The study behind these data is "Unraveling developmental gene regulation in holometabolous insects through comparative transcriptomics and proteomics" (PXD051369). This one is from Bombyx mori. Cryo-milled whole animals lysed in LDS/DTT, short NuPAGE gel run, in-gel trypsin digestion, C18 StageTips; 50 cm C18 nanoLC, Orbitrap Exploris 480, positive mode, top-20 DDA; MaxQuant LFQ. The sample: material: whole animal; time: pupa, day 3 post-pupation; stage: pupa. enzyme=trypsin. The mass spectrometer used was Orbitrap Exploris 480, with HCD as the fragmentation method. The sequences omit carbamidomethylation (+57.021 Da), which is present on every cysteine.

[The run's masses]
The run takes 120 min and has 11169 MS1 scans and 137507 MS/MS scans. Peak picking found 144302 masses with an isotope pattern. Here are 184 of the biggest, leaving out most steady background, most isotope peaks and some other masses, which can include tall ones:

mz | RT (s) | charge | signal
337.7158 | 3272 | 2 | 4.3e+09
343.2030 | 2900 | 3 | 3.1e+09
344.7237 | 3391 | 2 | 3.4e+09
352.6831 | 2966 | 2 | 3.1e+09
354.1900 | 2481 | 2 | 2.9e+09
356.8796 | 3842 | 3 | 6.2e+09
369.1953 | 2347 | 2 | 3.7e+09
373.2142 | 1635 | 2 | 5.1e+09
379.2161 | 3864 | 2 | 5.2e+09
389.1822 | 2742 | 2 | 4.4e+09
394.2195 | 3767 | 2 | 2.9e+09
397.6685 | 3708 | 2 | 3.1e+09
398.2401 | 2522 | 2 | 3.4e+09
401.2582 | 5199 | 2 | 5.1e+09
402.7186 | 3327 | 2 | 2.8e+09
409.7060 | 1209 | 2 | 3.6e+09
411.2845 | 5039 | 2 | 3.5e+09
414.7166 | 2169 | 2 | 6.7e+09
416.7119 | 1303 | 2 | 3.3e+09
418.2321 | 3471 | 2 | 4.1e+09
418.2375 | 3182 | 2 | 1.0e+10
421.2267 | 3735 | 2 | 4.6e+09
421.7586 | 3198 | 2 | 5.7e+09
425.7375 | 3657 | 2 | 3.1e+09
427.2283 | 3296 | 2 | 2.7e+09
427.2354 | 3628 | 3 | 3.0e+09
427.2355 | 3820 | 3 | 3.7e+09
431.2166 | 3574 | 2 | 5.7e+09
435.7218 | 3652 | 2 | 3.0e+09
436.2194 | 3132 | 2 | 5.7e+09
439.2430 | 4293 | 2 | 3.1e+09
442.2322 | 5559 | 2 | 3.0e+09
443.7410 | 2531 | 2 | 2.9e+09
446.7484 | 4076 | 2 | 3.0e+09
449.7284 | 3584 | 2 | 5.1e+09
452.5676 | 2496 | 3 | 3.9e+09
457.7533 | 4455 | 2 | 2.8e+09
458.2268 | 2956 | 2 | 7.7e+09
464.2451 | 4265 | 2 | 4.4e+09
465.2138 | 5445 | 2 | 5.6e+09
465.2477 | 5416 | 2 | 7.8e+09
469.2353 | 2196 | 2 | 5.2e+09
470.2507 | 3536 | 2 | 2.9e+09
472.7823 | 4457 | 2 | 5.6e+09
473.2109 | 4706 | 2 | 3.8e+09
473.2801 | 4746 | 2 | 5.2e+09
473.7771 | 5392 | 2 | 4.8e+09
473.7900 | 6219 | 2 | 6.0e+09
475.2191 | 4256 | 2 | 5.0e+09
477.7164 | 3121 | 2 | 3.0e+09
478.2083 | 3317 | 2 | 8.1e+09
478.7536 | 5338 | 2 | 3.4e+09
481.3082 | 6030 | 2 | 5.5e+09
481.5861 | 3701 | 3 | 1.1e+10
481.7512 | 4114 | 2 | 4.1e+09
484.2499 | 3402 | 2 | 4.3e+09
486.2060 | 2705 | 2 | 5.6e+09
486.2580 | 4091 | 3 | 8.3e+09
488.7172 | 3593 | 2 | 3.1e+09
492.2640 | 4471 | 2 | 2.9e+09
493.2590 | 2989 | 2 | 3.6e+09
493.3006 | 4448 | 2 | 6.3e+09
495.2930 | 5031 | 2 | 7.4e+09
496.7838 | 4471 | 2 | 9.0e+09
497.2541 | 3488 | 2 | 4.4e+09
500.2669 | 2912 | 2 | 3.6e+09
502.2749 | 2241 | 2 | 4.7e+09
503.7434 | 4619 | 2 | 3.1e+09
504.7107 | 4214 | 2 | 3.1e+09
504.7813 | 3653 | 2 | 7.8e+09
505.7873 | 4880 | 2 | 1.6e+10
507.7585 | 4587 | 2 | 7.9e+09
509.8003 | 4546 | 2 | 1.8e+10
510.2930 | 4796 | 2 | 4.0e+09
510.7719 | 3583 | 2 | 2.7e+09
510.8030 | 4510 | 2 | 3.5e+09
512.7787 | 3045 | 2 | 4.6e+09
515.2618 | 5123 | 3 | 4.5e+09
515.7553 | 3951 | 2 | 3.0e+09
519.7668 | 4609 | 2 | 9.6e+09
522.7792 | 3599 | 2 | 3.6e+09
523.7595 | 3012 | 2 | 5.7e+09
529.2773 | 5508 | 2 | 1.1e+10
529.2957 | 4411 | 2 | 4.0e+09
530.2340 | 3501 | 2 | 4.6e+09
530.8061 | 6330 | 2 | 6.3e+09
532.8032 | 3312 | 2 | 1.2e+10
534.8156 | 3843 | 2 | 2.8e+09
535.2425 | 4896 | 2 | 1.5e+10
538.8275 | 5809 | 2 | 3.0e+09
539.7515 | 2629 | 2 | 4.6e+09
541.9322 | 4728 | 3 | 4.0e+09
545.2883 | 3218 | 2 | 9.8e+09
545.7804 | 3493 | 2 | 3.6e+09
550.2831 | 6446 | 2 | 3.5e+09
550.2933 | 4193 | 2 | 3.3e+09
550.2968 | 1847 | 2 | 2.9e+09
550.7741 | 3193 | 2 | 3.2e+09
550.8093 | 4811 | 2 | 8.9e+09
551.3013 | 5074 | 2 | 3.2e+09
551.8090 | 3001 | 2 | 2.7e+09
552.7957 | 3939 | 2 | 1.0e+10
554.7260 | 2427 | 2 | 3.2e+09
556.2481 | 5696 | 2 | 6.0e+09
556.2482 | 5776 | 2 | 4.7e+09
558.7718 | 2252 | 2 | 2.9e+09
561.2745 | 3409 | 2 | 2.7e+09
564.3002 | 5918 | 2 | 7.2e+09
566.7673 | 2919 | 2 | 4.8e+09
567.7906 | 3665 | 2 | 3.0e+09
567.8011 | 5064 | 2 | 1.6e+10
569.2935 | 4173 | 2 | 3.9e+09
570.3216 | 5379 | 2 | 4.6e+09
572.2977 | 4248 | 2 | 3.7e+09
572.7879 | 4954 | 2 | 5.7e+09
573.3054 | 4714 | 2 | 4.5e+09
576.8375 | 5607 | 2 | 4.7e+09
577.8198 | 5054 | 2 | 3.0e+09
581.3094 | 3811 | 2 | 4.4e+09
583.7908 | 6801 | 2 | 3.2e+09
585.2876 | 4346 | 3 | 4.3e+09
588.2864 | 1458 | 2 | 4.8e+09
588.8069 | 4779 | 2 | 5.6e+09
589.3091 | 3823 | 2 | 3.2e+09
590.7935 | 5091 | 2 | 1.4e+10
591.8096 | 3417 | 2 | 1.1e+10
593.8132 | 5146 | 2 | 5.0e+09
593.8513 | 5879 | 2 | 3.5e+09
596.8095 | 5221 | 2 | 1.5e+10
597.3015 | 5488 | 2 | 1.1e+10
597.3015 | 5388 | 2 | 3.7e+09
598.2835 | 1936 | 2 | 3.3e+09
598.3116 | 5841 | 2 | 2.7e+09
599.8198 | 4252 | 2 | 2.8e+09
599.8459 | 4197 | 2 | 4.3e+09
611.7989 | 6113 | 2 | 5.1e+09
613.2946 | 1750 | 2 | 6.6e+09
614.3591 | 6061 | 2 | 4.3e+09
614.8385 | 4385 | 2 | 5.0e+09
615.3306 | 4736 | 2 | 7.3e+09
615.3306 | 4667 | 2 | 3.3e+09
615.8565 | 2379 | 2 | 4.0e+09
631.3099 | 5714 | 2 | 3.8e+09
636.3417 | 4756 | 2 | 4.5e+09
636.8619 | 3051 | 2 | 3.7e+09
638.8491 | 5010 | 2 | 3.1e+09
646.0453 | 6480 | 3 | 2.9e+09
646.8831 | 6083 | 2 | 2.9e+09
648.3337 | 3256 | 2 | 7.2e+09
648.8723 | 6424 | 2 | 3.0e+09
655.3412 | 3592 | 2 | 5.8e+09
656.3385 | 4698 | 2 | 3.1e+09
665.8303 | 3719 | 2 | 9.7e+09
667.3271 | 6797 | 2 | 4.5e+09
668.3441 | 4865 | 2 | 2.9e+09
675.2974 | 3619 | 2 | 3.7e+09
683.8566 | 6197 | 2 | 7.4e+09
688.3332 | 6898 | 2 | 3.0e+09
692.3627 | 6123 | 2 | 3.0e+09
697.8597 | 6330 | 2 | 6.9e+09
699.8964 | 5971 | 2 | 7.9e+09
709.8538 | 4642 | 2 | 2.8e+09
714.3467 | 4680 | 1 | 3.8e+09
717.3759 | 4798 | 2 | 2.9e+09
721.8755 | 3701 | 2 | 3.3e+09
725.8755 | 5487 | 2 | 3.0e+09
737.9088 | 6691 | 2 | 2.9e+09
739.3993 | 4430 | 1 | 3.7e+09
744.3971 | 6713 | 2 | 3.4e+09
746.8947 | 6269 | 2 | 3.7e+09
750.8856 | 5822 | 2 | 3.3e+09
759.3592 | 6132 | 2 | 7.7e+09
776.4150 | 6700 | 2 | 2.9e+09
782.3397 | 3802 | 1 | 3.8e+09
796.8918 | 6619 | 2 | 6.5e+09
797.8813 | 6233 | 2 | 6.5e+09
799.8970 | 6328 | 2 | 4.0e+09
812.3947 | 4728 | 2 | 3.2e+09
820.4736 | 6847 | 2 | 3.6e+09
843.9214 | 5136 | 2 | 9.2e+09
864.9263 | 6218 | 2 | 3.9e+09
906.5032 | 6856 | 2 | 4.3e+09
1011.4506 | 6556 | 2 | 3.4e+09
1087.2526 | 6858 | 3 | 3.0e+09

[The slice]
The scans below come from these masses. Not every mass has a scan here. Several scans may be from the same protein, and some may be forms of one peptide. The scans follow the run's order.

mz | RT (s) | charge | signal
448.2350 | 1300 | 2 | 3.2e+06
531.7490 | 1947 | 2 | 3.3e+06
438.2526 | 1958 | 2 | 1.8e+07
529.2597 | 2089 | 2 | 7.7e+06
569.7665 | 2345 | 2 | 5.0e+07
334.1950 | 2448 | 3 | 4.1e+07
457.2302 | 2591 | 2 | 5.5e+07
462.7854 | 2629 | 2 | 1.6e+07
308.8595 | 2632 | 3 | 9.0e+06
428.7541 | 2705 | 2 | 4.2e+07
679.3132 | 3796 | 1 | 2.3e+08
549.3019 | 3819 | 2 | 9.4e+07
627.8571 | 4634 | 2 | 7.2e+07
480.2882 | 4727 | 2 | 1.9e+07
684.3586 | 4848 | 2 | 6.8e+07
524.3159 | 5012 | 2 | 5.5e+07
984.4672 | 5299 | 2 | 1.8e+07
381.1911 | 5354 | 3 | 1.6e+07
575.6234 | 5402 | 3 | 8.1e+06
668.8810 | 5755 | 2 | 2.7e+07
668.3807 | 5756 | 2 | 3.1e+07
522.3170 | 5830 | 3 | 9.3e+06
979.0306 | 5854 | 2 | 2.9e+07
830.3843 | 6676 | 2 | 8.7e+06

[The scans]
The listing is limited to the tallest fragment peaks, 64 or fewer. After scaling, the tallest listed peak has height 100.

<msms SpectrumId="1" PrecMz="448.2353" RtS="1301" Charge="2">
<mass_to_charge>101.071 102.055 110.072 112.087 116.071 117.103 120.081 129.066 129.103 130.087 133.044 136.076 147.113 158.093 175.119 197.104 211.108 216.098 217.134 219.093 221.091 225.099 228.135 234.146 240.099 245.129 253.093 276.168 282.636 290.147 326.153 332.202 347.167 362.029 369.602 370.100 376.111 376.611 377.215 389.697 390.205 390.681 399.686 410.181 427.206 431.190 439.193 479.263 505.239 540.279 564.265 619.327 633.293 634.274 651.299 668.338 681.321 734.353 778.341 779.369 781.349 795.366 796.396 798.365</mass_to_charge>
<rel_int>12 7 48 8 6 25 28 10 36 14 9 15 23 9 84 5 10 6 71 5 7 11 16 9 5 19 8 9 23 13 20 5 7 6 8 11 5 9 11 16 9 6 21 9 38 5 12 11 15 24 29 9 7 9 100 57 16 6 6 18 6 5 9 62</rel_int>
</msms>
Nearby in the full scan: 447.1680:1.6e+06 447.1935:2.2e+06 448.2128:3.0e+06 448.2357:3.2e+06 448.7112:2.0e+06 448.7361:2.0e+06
Candidates, best first:
  VQQYTTR (confidence 99%)
Assigned peaks: y1 at 175.119, y2 at 276.168, y3 at 377.215, y4 at 540.279, y5 at 668.338, y6 at 796.396, b2 at 228.135, y1-NH3 at 158.093, y6-NH3 at 779.369, y6-H2O++ at 389.697, b2-NH3 at 211.108, immonium Q at 101.071, immonium R-NH3 at 112.087, immonium Y at 136.076

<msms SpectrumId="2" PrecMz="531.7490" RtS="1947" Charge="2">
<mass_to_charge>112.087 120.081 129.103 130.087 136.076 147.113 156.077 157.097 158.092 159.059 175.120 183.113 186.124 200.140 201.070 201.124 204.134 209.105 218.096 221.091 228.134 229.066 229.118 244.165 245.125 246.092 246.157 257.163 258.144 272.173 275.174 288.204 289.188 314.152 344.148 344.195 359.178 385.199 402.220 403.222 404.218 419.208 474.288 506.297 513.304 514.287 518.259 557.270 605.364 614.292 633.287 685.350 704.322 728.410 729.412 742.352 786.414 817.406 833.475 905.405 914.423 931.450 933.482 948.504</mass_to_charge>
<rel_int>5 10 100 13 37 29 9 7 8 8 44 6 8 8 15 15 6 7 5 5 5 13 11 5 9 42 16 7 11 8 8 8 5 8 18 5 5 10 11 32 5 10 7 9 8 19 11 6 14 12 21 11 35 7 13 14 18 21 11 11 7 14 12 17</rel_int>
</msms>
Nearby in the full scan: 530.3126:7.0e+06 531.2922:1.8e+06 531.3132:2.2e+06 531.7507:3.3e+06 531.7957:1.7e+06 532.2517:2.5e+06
Candidates, best first:
  MNLADNEQK (confidence 99%)
Assigned peaks: y1 at 147.113, y2 at 275.174, y3 at 404.218, y4 at 518.259, y5 at 633.287, y6 at 704.322, y7 at 817.406, y8 at 931.450, b2 at 246.092, b3 at 359.178, y1-H2O at 129.103, y1-NH3 at 130.087, y2-H2O at 257.163, y2-NH3 at 258.144, y6-NH3++ at 344.148, y8-NH3 at 914.423, b2-NH3 at 229.066, a2 at 218.096

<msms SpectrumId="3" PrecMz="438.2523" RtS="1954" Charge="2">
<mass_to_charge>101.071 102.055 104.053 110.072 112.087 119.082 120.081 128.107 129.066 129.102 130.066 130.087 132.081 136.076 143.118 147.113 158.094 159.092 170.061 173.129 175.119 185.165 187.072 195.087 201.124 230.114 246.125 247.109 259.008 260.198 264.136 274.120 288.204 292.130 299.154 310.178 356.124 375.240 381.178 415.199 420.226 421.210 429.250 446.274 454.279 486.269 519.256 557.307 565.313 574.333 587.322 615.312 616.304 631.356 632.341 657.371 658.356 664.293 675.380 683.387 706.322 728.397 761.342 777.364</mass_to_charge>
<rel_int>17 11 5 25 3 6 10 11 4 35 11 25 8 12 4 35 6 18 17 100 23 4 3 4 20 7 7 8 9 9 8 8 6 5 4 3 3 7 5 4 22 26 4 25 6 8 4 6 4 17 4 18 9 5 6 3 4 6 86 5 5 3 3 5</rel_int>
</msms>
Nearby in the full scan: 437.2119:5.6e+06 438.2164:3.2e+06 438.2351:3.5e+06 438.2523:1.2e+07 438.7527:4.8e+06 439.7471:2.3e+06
Candidates, best first:
  TVTQASLR (confidence 99%)
Assigned peaks: y1 at 175.119, y2 at 288.204, y3 at 375.240, y4 at 446.274, y5 at 574.333, y6 at 675.380, b2 at 201.124, y1-NH3 at 158.094, y5-NH3 at 557.307, y6-H2O at 657.371, y6-NH3 at 658.356, a2 at 173.129, precursor-H2O++ at 429.250, immonium Q at 101.071, immonium R-NH3 at 112.087

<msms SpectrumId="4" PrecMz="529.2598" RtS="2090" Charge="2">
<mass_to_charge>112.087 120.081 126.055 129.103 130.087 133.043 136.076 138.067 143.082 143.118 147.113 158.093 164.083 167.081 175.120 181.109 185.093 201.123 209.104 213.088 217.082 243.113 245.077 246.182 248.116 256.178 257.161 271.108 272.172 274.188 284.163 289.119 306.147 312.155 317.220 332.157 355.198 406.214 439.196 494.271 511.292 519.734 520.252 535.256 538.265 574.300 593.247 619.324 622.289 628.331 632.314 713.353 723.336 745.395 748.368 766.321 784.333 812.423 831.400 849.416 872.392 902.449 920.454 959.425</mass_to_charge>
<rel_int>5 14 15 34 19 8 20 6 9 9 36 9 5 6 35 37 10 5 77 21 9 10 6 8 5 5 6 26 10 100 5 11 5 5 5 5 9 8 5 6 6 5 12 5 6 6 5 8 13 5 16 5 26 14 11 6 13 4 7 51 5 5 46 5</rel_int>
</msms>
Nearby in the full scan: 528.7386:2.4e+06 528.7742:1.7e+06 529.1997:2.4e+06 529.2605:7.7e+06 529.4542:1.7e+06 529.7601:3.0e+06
Candidates, best first:
  HATEVMDVR (confidence 99%)
Assigned peaks: y1 at 175.120, y2 at 274.188, y4 at 520.252, y5 at 619.324, y6 at 748.368, y7 at 849.416, y8 at 920.454, b2 at 209.104, b4 at 439.196, b5 at 538.265, b7 at 784.333, y1-NH3 at 158.093, y2-H2O at 256.178, y2-NH3 at 257.161, y7-H2O at 831.400, y8-H2O at 902.449, b7-H2O at 766.321, a2 at 181.109, immonium R-NH3 at 112.087

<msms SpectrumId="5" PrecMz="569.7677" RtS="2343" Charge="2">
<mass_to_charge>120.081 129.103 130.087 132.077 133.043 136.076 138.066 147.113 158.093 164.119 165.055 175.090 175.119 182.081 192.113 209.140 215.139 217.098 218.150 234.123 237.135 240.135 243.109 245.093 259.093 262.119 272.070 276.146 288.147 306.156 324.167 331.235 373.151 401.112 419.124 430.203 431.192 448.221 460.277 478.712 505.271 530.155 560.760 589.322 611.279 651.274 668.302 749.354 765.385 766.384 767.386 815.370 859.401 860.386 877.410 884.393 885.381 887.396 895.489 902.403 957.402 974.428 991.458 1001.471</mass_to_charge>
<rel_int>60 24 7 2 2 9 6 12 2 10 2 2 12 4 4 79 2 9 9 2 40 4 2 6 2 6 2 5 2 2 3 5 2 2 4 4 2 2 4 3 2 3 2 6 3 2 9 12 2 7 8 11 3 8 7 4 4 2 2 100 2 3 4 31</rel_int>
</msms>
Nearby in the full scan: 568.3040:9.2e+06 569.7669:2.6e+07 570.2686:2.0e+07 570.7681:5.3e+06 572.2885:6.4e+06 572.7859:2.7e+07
Candidates, best first:
  HVSFGYGSER (confidence 99%)
Assigned peaks: y1 at 175.119, y5 at 611.279, y6 at 668.302, y7 at 815.370, y8 at 902.403, y9 at 1001.471, b2 at 237.135, b3 at 324.167, y1-NH3 at 158.093, y4-H2O at 430.203, y4-NH3 at 431.192, y6-NH3 at 651.274, y8-H2O at 884.393, y8-NH3 at 885.381, b3-H2O at 306.156, a2 at 209.140, precursor-H2O++ at 560.760, immonium F at 120.081, immonium Y at 136.076

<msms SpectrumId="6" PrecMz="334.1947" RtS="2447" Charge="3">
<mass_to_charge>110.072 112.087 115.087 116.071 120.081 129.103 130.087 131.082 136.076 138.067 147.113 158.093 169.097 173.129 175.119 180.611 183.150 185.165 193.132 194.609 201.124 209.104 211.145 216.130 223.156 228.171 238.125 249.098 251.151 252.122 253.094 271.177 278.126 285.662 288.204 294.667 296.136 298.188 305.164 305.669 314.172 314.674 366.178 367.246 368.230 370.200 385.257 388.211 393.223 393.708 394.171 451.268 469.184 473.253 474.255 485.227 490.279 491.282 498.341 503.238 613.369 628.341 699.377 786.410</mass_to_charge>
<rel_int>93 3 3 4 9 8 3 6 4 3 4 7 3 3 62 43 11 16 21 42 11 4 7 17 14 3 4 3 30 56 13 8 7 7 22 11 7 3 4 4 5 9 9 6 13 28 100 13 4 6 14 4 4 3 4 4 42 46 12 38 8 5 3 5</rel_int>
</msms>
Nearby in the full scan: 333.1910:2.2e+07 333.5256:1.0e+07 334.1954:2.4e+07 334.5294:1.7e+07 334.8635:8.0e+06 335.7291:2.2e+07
Candidates, best first:
  HLHDLPLR (confidence 99%)
Assigned peaks: y1 at 175.119, y2 at 288.204, y3 at 385.257, y3++ at 193.132, y4 at 498.341, y5 at 613.369, b2 at 251.151, b3 at 388.211, b3++ at 194.609, b4 at 503.238, b4++ at 252.122, y1-NH3 at 158.093, y2-NH3 at 271.177, y3-H2O at 367.246, y3-NH3 at 368.230, b3-H2O at 370.200, b4-H2O at 485.227, a2 at 223.156, internal LP-CO at 183.150, internal LP at 211.145, internal HD at 253.094, internal LHD at 366.178, immonium H at 110.072, immonium R-NH3 at 112.087

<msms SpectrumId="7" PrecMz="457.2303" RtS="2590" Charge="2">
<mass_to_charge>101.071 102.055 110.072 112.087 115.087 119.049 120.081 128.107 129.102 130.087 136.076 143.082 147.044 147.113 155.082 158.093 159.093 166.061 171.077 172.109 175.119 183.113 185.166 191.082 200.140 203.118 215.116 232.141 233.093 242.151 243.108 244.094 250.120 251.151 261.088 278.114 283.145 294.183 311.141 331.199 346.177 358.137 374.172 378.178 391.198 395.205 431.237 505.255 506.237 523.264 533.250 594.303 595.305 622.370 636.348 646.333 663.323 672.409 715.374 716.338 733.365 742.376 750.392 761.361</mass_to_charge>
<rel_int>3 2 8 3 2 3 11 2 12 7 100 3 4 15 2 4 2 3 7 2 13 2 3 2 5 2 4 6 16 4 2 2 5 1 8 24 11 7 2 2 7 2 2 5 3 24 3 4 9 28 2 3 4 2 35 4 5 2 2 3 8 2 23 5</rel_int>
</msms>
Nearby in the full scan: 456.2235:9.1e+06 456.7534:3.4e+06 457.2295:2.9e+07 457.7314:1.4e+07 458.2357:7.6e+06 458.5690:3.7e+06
Candidates, best first:
  YNIQYGR (confidence 99%)
Assigned peaks: y1 at 175.119, y2 at 232.141, y3 at 395.205, y4 at 523.264, y5 at 636.348, y6 at 750.392, b2 at 278.114, b3 at 391.198, y1-NH3 at 158.093, y2-NH3 at 215.116, y3-NH3 at 378.178, y4-H2O at 505.255, y4-NH3 at 506.237, y6-NH3 at 733.365, b2-NH3 at 261.088, b3-NH3 at 374.172, a2 at 250.120, internal IQ at 242.151, immonium Q at 101.071, immonium R-NH3 at 112.087, immonium Y at 136.076

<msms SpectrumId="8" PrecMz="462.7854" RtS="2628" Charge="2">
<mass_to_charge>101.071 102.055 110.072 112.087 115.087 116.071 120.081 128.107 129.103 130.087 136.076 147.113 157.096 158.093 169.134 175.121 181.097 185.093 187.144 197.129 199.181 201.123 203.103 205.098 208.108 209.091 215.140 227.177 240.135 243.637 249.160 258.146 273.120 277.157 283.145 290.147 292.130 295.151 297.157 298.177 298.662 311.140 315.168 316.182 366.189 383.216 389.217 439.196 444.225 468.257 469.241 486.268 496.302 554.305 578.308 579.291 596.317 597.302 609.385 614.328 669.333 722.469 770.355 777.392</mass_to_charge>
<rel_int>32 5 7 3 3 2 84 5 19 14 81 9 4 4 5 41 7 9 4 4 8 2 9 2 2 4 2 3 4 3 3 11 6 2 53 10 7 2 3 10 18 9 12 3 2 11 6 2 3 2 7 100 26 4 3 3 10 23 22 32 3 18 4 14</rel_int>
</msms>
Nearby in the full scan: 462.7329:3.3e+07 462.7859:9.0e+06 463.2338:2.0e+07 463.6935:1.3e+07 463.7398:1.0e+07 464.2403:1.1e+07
Candidates, best first:
  TTLIIAHR (confidence 98%)
Assigned peaks: y1 at 175.121, y3 at 383.216, y4 at 496.302, y5 at 609.385, y6 at 722.469, b2 at 203.103, y1-NH3 at 158.093, y2-NH3 at 295.151, y3-NH3 at 366.189, b2-H2O at 185.093, b3-H2O at 298.177, immonium H at 110.072, immonium R-NH3 at 112.087

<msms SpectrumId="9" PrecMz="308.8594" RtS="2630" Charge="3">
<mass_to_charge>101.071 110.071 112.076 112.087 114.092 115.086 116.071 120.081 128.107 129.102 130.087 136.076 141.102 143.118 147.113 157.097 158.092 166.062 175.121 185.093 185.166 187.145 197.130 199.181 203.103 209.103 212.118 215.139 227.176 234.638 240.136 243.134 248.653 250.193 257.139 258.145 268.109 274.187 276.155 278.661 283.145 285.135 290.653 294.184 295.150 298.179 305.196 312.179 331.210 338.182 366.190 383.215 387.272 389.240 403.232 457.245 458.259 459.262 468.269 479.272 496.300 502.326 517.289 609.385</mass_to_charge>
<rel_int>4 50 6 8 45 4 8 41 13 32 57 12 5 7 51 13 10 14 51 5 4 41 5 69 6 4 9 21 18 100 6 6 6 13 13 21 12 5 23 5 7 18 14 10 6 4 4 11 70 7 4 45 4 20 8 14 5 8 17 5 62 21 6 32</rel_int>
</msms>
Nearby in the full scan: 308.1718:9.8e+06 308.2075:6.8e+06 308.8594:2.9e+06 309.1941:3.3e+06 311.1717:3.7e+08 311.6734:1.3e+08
The same neutral mass as scan 8, at another charge and at about the same time. Shared peaks include that scan's b2, y1, y3, y4 and y5.
Candidates, best first:
  TTLIIAHR (confidence 98%)
Assigned peaks: y1 at 175.121, y2 at 312.179, y3 at 383.215, y4 at 496.300, y4++ at 248.653, y5 at 609.385, y5++ at 305.196, b2 at 203.103, y1-NH3 at 158.092, y2-NH3 at 295.150, y3-NH3 at 366.190, y4-NH3 at 479.272, b2-H2O at 185.093, b3-H2O at 298.179, immonium H at 110.071, immonium R-NH3 at 112.087

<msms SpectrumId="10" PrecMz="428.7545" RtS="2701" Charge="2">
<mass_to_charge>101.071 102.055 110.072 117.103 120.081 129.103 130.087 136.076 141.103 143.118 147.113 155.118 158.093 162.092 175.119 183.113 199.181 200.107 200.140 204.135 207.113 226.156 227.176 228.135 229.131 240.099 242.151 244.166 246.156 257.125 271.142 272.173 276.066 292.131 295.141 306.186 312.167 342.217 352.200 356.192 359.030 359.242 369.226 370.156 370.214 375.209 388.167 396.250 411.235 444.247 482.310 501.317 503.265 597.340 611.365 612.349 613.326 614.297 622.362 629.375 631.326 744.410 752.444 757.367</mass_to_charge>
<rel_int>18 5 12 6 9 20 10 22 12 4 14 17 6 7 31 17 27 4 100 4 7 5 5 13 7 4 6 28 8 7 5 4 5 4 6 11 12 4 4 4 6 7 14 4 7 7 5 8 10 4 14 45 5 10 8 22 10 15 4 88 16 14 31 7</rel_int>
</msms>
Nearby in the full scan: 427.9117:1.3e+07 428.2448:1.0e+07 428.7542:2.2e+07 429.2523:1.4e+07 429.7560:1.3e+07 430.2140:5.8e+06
Candidates, best first:
  NIQAALAR (confidence 70%)
Assigned peaks: y1 at 175.119, y2 at 246.156, y3 at 359.242, y5 at 501.317, y6 at 629.375, b2 at 228.135, b3 at 356.192, y1-NH3 at 158.093, y2-NH3 at 229.131, y3-NH3 at 342.217, y6-NH3 at 612.349, a2 at 200.140, internal QAA at 271.142, immonium Q at 101.071

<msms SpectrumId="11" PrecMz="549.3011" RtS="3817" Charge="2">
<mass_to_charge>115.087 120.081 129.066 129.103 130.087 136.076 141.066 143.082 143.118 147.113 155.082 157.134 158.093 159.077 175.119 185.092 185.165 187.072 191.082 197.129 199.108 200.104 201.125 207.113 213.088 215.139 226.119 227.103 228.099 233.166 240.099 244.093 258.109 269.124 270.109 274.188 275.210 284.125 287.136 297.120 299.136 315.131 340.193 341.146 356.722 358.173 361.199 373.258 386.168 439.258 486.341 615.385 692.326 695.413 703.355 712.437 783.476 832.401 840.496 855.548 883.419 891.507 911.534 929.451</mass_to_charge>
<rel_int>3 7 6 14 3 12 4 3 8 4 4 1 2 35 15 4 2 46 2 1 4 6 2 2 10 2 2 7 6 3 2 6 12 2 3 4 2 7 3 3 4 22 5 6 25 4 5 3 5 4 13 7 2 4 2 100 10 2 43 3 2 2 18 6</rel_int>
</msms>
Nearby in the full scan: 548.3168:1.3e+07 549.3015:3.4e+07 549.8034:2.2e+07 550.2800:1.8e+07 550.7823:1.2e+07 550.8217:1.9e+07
Candidates, best first:
  DAAGAPELVVR (confidence 99%)
Assigned peaks: y1 at 175.119, y2 at 274.188, y3 at 373.258, y4 at 486.341, y5 at 615.385, y6 at 712.437, y6++ at 356.722, y7 at 783.476, y8 at 840.496, y9 at 911.534, b2 at 187.072, b3 at 258.109, b4 at 315.131, b5 at 386.168, y1-NH3 at 158.093, y6-NH3 at 695.413, b3-H2O at 240.099, b4-H2O at 297.120, a2 at 159.077, a4 at 287.136, a5 at 358.173, internal AA-CO at 115.087, internal AG at 129.066, internal AA at 143.082, internal PE-CO at 199.108, internal AAG at 200.104, internal GAP at 226.119, internal PE at 227.103, internal PELV at 439.258

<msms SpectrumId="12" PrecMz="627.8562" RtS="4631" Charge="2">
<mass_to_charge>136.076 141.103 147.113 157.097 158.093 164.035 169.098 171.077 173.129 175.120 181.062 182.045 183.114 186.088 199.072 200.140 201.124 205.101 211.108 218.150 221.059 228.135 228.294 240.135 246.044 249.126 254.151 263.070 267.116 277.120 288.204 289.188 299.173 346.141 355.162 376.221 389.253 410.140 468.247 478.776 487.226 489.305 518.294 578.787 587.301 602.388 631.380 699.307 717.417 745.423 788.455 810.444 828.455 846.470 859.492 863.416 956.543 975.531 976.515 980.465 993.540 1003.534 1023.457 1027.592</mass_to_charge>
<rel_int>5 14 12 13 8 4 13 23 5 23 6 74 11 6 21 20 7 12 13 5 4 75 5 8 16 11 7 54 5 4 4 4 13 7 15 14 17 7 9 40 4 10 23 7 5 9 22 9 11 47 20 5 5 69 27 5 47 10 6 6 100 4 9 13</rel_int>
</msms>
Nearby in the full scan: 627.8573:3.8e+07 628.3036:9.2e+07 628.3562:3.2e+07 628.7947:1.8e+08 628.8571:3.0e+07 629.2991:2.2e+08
Candidates, best first:
  LNAPAADIISAAK (confidence 99%)
Assigned peaks: y1 at 147.113, y2 at 218.150, y3 at 289.188, y4 at 376.221, y5 at 489.305, y6 at 602.388, y7 at 717.417, y8 at 788.455, y9 at 859.492, y10 at 956.543, y10++ at 478.776, b2 at 228.135, b3 at 299.173, y2-NH3 at 201.124, b2-NH3 at 211.108, a2 at 200.140, internal APA at 240.135, internal PAAD at 355.162, internal PAADI at 468.247
Looks chimeric with: DM[+15.9949]FTNLETIR [z=2] - y1 at 175.120, b2 at 263.070, y2 at 288.204, y3 at 389.253, b3 at 410.140, y4 at 518.294, y5 at 631.380, y6 at 745.423, y7 at 846.470, y8 at 993.540

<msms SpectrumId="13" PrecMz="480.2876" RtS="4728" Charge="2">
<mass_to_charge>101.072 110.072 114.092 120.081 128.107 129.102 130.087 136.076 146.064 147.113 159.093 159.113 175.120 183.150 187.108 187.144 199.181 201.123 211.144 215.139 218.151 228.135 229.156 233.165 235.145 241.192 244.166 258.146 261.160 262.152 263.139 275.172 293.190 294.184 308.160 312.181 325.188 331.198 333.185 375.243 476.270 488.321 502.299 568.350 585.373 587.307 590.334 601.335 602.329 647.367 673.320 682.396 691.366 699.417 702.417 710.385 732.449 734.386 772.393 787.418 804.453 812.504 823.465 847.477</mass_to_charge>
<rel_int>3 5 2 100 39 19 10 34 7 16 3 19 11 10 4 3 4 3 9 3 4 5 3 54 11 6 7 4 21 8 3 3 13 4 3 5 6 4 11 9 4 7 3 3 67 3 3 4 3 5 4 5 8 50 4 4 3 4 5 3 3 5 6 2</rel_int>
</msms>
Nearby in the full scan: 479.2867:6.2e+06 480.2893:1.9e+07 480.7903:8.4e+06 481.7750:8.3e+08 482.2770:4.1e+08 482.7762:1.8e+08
Candidates, best first:
  FLNPIISR (confidence 95%)
Assigned peaks: y1 at 175.120, y2 at 262.152, y4 at 488.321, y5 at 585.373, y5++ at 293.190, y6 at 699.417, y7 at 812.504, b2 at 261.160, y5-NH3 at 568.350, y6-NH3 at 682.396, a2 at 233.165, internal PI-CO at 183.150, internal IS at 201.123, internal PI at 211.144, internal LN at 228.135, internal LNP at 325.188, immonium F at 120.081

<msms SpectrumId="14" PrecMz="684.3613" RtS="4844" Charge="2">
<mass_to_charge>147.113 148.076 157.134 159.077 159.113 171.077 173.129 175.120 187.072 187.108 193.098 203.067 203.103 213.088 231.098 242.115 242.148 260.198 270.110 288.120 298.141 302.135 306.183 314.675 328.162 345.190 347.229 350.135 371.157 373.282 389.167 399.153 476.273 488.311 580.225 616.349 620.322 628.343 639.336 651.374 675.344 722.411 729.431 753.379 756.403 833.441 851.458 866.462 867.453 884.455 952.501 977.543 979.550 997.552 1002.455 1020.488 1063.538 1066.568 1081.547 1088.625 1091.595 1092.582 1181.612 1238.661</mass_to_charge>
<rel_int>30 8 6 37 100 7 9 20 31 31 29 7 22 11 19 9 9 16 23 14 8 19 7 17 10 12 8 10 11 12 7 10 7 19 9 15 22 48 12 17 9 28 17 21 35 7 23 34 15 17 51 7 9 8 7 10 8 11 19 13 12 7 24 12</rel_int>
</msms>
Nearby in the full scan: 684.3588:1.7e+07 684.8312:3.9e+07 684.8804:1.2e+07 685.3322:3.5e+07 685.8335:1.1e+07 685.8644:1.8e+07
Candidates, best first:
  SVDSLLNYETVK (confidence 90%)
Assigned peaks: y1 at 147.113, y3 at 347.229, y4 at 476.273, y5 at 639.336, y6 at 753.379, y7 at 866.462, y8 at 979.550, y10 at 1181.612, b2 at 187.108, b3 at 302.135, b4 at 389.167, b4-H2O at 371.157, a2 at 159.113
Looks chimeric with: DATETEAYDILK [z=2] - b2 at 187.072, y2 at 260.198, b3 at 288.120, y3 at 373.282, y4 at 488.311, y5 at 651.374, y6 at 722.411, y7 at 851.458, y8 at 952.501, y9 at 1081.547

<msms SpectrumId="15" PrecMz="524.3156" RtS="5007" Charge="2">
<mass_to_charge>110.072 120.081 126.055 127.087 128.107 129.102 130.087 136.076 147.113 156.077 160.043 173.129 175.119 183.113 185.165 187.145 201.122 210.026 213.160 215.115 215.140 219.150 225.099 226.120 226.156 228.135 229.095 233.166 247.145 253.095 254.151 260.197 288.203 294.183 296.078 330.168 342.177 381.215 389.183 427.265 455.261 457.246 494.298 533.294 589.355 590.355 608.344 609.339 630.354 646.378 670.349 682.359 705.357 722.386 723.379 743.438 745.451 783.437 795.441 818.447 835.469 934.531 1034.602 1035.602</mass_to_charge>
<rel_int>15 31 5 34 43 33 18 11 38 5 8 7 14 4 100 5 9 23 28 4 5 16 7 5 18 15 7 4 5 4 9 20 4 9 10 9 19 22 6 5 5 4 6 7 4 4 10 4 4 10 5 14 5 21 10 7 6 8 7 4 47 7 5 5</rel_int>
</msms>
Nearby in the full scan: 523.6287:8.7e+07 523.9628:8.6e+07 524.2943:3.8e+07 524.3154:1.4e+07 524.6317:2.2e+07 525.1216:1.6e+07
Candidates, best first:
  LVLNNISFK (confidence 99%)
Assigned peaks: y1 at 147.113, y2 at 294.183, y3 at 381.215, y4 at 494.298, y5 at 608.344, y6 at 722.386, y7 at 835.469, y8 at 934.531, b2 at 213.160, y1-H2O at 129.102, y1-NH3 at 130.087, y6-NH3 at 705.357, y7-NH3 at 818.447, a2 at 185.165, internal IS-CO at 173.129, internal IS-H2O at 183.113, internal IS at 201.122, internal LN at 228.135, internal NN at 229.095, internal LNN at 342.177, internal LNNI at 455.261, immonium F at 120.081

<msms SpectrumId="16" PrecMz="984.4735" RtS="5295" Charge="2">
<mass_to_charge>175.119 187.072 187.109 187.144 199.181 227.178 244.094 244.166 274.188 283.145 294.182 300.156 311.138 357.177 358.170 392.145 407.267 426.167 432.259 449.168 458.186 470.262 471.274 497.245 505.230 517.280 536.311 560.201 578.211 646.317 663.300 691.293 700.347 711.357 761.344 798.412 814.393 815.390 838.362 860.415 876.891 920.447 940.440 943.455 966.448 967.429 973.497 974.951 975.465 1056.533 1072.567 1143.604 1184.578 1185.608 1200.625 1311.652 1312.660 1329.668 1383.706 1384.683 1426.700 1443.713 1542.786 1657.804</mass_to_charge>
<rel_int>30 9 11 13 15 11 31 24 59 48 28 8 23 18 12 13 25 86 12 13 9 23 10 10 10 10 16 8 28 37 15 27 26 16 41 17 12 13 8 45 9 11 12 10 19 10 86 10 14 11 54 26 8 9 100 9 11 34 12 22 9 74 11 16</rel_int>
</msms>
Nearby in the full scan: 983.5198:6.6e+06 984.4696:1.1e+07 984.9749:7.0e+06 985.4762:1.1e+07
Candidates, best first:
  FYDVNEGAVLVDEQDVR (confidence 99%)
Assigned peaks: y1 at 175.119, y2 at 274.188, y4 at 517.280, y5 at 646.317, y6 at 761.344, y7 at 860.415, y8 at 973.497, y9 at 1072.567, y10 at 1143.604, y11 at 1200.625, y12 at 1329.668, y13 at 1443.713, y14 at 1542.786, y15 at 1657.804, b2 at 311.138, b3 at 426.167, y12-H2O at 1311.652, a2 at 283.145, precursor-H2O++ at 975.465, internal EG at 187.072, internal NE at 244.094, internal EGAV at 357.177, internal DVNE at 458.186, y12-H2O isotope at 1312.660

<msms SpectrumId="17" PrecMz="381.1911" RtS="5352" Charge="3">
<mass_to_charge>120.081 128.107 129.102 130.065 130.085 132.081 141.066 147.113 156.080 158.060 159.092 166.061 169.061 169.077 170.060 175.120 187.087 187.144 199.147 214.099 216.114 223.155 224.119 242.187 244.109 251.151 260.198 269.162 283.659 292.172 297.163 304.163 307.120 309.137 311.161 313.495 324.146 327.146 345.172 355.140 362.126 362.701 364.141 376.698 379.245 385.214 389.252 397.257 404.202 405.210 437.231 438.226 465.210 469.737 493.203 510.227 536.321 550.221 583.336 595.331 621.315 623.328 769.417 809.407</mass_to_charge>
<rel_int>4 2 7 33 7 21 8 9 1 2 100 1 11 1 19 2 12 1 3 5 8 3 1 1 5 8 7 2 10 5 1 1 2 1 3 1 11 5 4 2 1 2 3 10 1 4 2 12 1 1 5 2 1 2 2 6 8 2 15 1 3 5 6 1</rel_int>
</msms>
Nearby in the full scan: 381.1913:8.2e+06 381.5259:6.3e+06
Candidates, best first:
  EGWWWHLK (confidence 99%)
Assigned peaks: y1 at 147.113, y2 at 260.198, y3 at 397.257, y4 at 583.336, y4++ at 292.172, y5 at 769.417, y5++ at 385.214, y1-H2O at 129.102, y1-NH3 at 130.085, y2-H2O at 242.187, y3-H2O at 379.245, y4-NH3++ at 283.659, y5-NH3++ at 376.698, y6-NH3++ at 469.737, b2-H2O at 169.061, b3-H2O at 355.140, internal GW-CO at 216.114, internal HL-CO at 223.155, internal GW at 244.109, internal HL at 251.151, internal WH at 324.146, internal WHL at 437.231, internal WWH at 510.227, immonium W at 159.092

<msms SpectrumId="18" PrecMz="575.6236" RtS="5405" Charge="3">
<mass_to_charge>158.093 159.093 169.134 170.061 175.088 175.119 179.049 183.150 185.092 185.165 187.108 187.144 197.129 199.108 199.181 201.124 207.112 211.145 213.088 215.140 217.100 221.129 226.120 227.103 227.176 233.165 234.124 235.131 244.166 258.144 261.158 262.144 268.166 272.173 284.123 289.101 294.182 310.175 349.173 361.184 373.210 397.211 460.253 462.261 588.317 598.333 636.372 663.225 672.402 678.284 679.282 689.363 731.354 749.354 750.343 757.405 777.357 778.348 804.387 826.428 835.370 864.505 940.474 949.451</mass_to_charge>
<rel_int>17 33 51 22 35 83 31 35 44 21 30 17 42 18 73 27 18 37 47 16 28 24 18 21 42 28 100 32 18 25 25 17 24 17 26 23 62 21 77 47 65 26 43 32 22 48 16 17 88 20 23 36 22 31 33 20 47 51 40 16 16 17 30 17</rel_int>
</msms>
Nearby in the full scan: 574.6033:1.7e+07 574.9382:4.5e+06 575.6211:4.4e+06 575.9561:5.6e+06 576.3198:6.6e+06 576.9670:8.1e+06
Candidates, best first:
  ILTFPDAYDTQVGER (confidence 99%)
Assigned peaks: y1 at 175.119, y3 at 361.184, y4 at 460.253, y5 at 588.317, y6 at 689.363, y7 at 804.387, b2 at 227.176, y1-NH3 at 158.093, a2 at 199.181

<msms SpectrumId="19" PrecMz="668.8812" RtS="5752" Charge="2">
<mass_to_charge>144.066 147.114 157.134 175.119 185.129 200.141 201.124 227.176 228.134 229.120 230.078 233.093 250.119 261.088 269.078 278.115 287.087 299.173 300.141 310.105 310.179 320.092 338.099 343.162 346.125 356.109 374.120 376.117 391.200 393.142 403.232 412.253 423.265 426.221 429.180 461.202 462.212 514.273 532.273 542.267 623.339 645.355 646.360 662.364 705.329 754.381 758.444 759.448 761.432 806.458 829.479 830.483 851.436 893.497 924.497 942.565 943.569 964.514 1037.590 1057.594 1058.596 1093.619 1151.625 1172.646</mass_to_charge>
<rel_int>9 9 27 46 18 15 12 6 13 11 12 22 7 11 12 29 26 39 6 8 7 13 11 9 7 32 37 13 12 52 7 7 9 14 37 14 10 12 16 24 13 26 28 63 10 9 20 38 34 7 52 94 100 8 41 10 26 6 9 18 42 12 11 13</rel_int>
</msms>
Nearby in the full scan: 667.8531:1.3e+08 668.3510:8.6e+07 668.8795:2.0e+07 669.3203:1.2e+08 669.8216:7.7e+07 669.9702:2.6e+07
Candidates, best first:
  AINLYVPIYNR selected as M+1 (confidence 90%)
Assigned peaks: y1 at 175.119, y5 at 662.364, y6 at 761.432, y7 at 924.497, y8 at 1037.590, y9 at 1151.625, b2 at 185.129, b3 at 299.173, b4 at 412.253, a2 at 157.134, internal NLY at 391.200

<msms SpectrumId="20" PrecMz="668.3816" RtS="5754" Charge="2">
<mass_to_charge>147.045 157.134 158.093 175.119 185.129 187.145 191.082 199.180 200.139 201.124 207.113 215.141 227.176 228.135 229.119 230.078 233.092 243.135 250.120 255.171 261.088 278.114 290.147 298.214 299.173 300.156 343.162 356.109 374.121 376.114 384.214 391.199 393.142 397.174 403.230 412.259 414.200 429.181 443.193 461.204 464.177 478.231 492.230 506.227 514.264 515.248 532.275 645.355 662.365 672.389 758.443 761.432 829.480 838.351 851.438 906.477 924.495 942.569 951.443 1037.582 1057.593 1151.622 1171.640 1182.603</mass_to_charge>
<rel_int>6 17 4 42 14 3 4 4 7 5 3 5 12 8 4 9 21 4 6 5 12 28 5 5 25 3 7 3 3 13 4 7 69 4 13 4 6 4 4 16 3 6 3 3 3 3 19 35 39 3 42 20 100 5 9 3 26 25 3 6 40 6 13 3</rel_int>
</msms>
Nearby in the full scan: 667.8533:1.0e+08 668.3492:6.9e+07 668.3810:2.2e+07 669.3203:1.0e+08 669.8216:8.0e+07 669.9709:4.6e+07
Candidates, best first:
  AINLYVPIYNR (confidence 75%)
Assigned peaks: y1 at 175.119, y5 at 662.365, y6 at 761.432, y7 at 924.495, y8 at 1037.582, y9 at 1151.622, b2 at 185.129, b3 at 299.173, b4 at 412.259, y1-NH3 at 158.093, a2 at 157.134, internal NLY at 391.199

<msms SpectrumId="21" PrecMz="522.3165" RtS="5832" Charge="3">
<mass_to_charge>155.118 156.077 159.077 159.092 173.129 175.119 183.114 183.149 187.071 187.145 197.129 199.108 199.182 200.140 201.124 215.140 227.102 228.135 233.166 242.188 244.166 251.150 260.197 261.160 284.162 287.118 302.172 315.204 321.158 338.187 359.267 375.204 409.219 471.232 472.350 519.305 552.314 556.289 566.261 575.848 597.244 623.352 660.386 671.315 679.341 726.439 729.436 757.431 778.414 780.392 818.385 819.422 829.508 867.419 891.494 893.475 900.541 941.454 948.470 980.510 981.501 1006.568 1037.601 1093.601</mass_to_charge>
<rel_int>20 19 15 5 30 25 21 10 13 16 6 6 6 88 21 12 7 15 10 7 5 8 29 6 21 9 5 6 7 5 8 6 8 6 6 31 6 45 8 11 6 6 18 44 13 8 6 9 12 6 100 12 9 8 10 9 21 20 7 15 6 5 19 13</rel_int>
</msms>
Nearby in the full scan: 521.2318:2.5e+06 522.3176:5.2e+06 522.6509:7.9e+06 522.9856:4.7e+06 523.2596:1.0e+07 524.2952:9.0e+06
Candidates, best first:
  LSTIIHADEILVLK (confidence 99%)
Assigned peaks: y2 at 260.197, y3 at 359.267, y4 at 472.350, y7 at 829.508, y8 at 900.541, y9 at 1037.601, y9++ at 519.305, y10++ at 575.848, y13++ at 726.439, b2 at 201.124, b3 at 302.172, b9 at 980.510, b10 at 1093.601, y2-H2O at 242.188, b2-H2O at 183.114, b3-H2O at 284.162, a2 at 173.129

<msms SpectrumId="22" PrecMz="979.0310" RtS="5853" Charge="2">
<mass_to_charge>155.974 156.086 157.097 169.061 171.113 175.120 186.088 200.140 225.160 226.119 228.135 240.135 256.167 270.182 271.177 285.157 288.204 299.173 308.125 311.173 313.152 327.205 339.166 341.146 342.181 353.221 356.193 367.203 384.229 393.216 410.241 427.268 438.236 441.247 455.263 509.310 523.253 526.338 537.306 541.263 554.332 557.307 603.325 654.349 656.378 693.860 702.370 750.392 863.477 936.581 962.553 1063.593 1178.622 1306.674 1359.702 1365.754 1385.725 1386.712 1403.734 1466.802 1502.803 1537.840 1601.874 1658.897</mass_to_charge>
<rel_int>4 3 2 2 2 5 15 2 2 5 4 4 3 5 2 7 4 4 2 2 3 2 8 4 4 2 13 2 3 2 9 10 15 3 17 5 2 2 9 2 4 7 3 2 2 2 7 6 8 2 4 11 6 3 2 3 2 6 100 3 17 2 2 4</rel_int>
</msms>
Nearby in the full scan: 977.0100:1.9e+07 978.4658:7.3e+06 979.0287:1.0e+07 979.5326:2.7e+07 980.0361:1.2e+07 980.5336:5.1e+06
Candidates, best first:
  ANIGVVPQDTVLFNNTVR (confidence 98%)
Assigned peaks: y1 at 175.120, y5 at 603.325, y6 at 750.392, y7 at 863.477, y8 at 962.553, y9 at 1063.593, y10 at 1178.622, y11 at 1306.674, y12 at 1403.734, y12++ at 702.370, y13 at 1502.803, y14 at 1601.874, y15 at 1658.897, b2 at 186.088, b3 at 299.173, b4 at 356.193, b5 at 455.263, b6 at 554.332, y12-H2O at 1385.725, y12-NH3 at 1386.712, y12-NH3++ at 693.860, b2-NH3 at 169.061, b4-NH3 at 339.166, b5-NH3 at 438.236, b6-NH3 at 537.306, a3 at 271.177, a5 at 427.268, a6 at 526.338, internal GV at 157.097, internal IG at 171.113, internal NI-CO at 200.140, internal PQ at 226.119, internal NI at 228.135, internal GVV at 256.167, internal IGV at 270.182, internal NIG at 285.157, internal PQD at 341.146, internal GVVP at 353.221, internal NIGV at 384.229, internal PQDTV at 541.263, internal PQDTVL at 654.349
Looks chimeric with: GYSIATGGTDVHLALVDLR [z=2] - y2 at 288.204, b3 at 308.125, y13 at 1365.754, y14 at 1466.802, y15 at 1537.840

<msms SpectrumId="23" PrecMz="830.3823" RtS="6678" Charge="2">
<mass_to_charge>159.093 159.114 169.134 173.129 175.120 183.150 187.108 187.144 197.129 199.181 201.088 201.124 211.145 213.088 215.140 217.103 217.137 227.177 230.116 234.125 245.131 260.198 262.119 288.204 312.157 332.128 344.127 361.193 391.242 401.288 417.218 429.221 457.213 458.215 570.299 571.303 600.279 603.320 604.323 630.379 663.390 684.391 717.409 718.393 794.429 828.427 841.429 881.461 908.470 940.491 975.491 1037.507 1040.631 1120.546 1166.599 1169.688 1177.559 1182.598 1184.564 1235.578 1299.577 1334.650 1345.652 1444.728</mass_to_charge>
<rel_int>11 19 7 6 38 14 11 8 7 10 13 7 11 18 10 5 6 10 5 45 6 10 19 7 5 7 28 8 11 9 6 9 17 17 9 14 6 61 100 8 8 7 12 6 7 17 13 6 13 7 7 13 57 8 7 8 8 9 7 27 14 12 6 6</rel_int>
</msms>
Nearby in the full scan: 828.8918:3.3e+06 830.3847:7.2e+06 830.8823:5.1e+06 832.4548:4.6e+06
Candidates, best first:
  NFVDM[+15.9949]ENMFDLLR (confidence 99%)
Assigned peaks: y1 at 175.120, y2 at 288.204, y3 at 401.288, y5 at 663.390, y6 at 794.429, y7 at 908.470, y8 at 1037.507, y9 at 1184.564, y10 at 1299.577, b2 at 262.119, b3 at 361.193, y9-CH4SO at 1120.546, y10-CH4SO at 1235.578, y11-CH4SO at 1334.650, a2 at 234.125

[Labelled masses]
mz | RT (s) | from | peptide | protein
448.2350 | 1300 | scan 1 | VQQYTTR | ATP-binding cassette sub-family B member 6 (A0A8R2GBB5)
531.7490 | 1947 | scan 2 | MNLADNEQK | ATP-binding cassette sub-family B member 6 (A0A8R2GBB5)
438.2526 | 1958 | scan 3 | TVTQASLR | ATP-binding cassette sub-family B member 6 (A0A8R2GBB5)
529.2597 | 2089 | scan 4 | HATEVMDVR | ATP-binding cassette sub-family B member 6 (A0A8R2GBB5)
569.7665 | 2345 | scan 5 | HVSFGYGSER | ATP-binding cassette sub-family B member 6 (A0A8R2GBB5)
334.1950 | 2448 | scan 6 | HLHDLPLR | ATP-binding cassette sub-family B member 6 (A0A8R2GBB5)
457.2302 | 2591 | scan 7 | YNIQYGR | ATP-binding cassette sub-family B member 6 (A0A8R2GBB5)
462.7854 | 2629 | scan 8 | TTLIIAHR | ATP-binding cassette sub-family B member 6 (A0A8R2GBB5)
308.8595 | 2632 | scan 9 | TTLIIAHR | ATP-binding cassette sub-family B member 6 (A0A8R2GBB5)
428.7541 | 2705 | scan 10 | NIQAALAR (uncertain) | ATP-binding cassette sub-family B member 6 (A0A8R2GBB5), if the peptide is right
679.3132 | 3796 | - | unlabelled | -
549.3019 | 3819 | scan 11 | DAAGAPELVVR | ATP-binding cassette sub-family B member 6 (A0A8R2GBB5)
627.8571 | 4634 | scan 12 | LNAPAADIISAAK | ATP-binding cassette sub-family B member 6 (A0A8R2GBB5)
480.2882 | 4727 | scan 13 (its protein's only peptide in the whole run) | FLNPIISR | protein kinase C (A0A8R2AR43) (rests on one peptide)
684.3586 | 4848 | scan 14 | SVDSLLNYETVK | ATP-binding cassette sub-family B member 6 (A0A8R2GBB5)
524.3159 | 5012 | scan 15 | LVLNNISFK | ATP-binding cassette sub-family B member 6 (A0A8R2GBB5)
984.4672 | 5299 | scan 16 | FYDVNEGAVLVDEQDVR | ATP-binding cassette sub-family B member 6 (A0A8R2GBB5)
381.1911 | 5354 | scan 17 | EGWWWHLK | ATP-binding cassette sub-family B member 6 (A0A8R2GBB5)
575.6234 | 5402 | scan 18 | ILTFPDAYDTQVGER | ATP-binding cassette sub-family B member 6 (A0A8R2GBB5)
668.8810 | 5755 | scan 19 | AINLYVPIYNR selected as M+1 | ATP-binding cassette sub-family B member 6 (A0A8R2GBB5)
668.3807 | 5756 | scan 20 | AINLYVPIYNR (uncertain) | ATP-binding cassette sub-family B member 6 (A0A8R2GBB5), if the peptide is right
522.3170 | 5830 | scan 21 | LSTIIHADEILVLK | ATP-binding cassette sub-family B member 6 (A0A8R2GBB5)
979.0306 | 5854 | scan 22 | ANIGVVPQDTVLFNNTVR | ATP-binding cassette sub-family B member 6 (A0A8R2GBB5)
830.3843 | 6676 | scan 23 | NFVDM[+15.9949]ENMFDLLR | ATP-binding cassette sub-family B member 6 (A0A8R2GBB5)

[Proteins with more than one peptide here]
- Scans 1, 2, 3, 4, 5, 6, 7, 8, 9, 11, 12, 14, 15, 16, 17, 18, 19, 21, 22 and 23: 19 peptides of ATP-binding cassette sub-family B member 6 (100862833, A0A8R2GBB5). These scans cover residues 51-59, 157-164, 260-270, 319-325, 334-341, 424-432, 435-446, 540-552, 559-569, 577-595, 622-684, 692-706 and 760-781 of its 850 residues. Scans 10 and 20 may belong here too.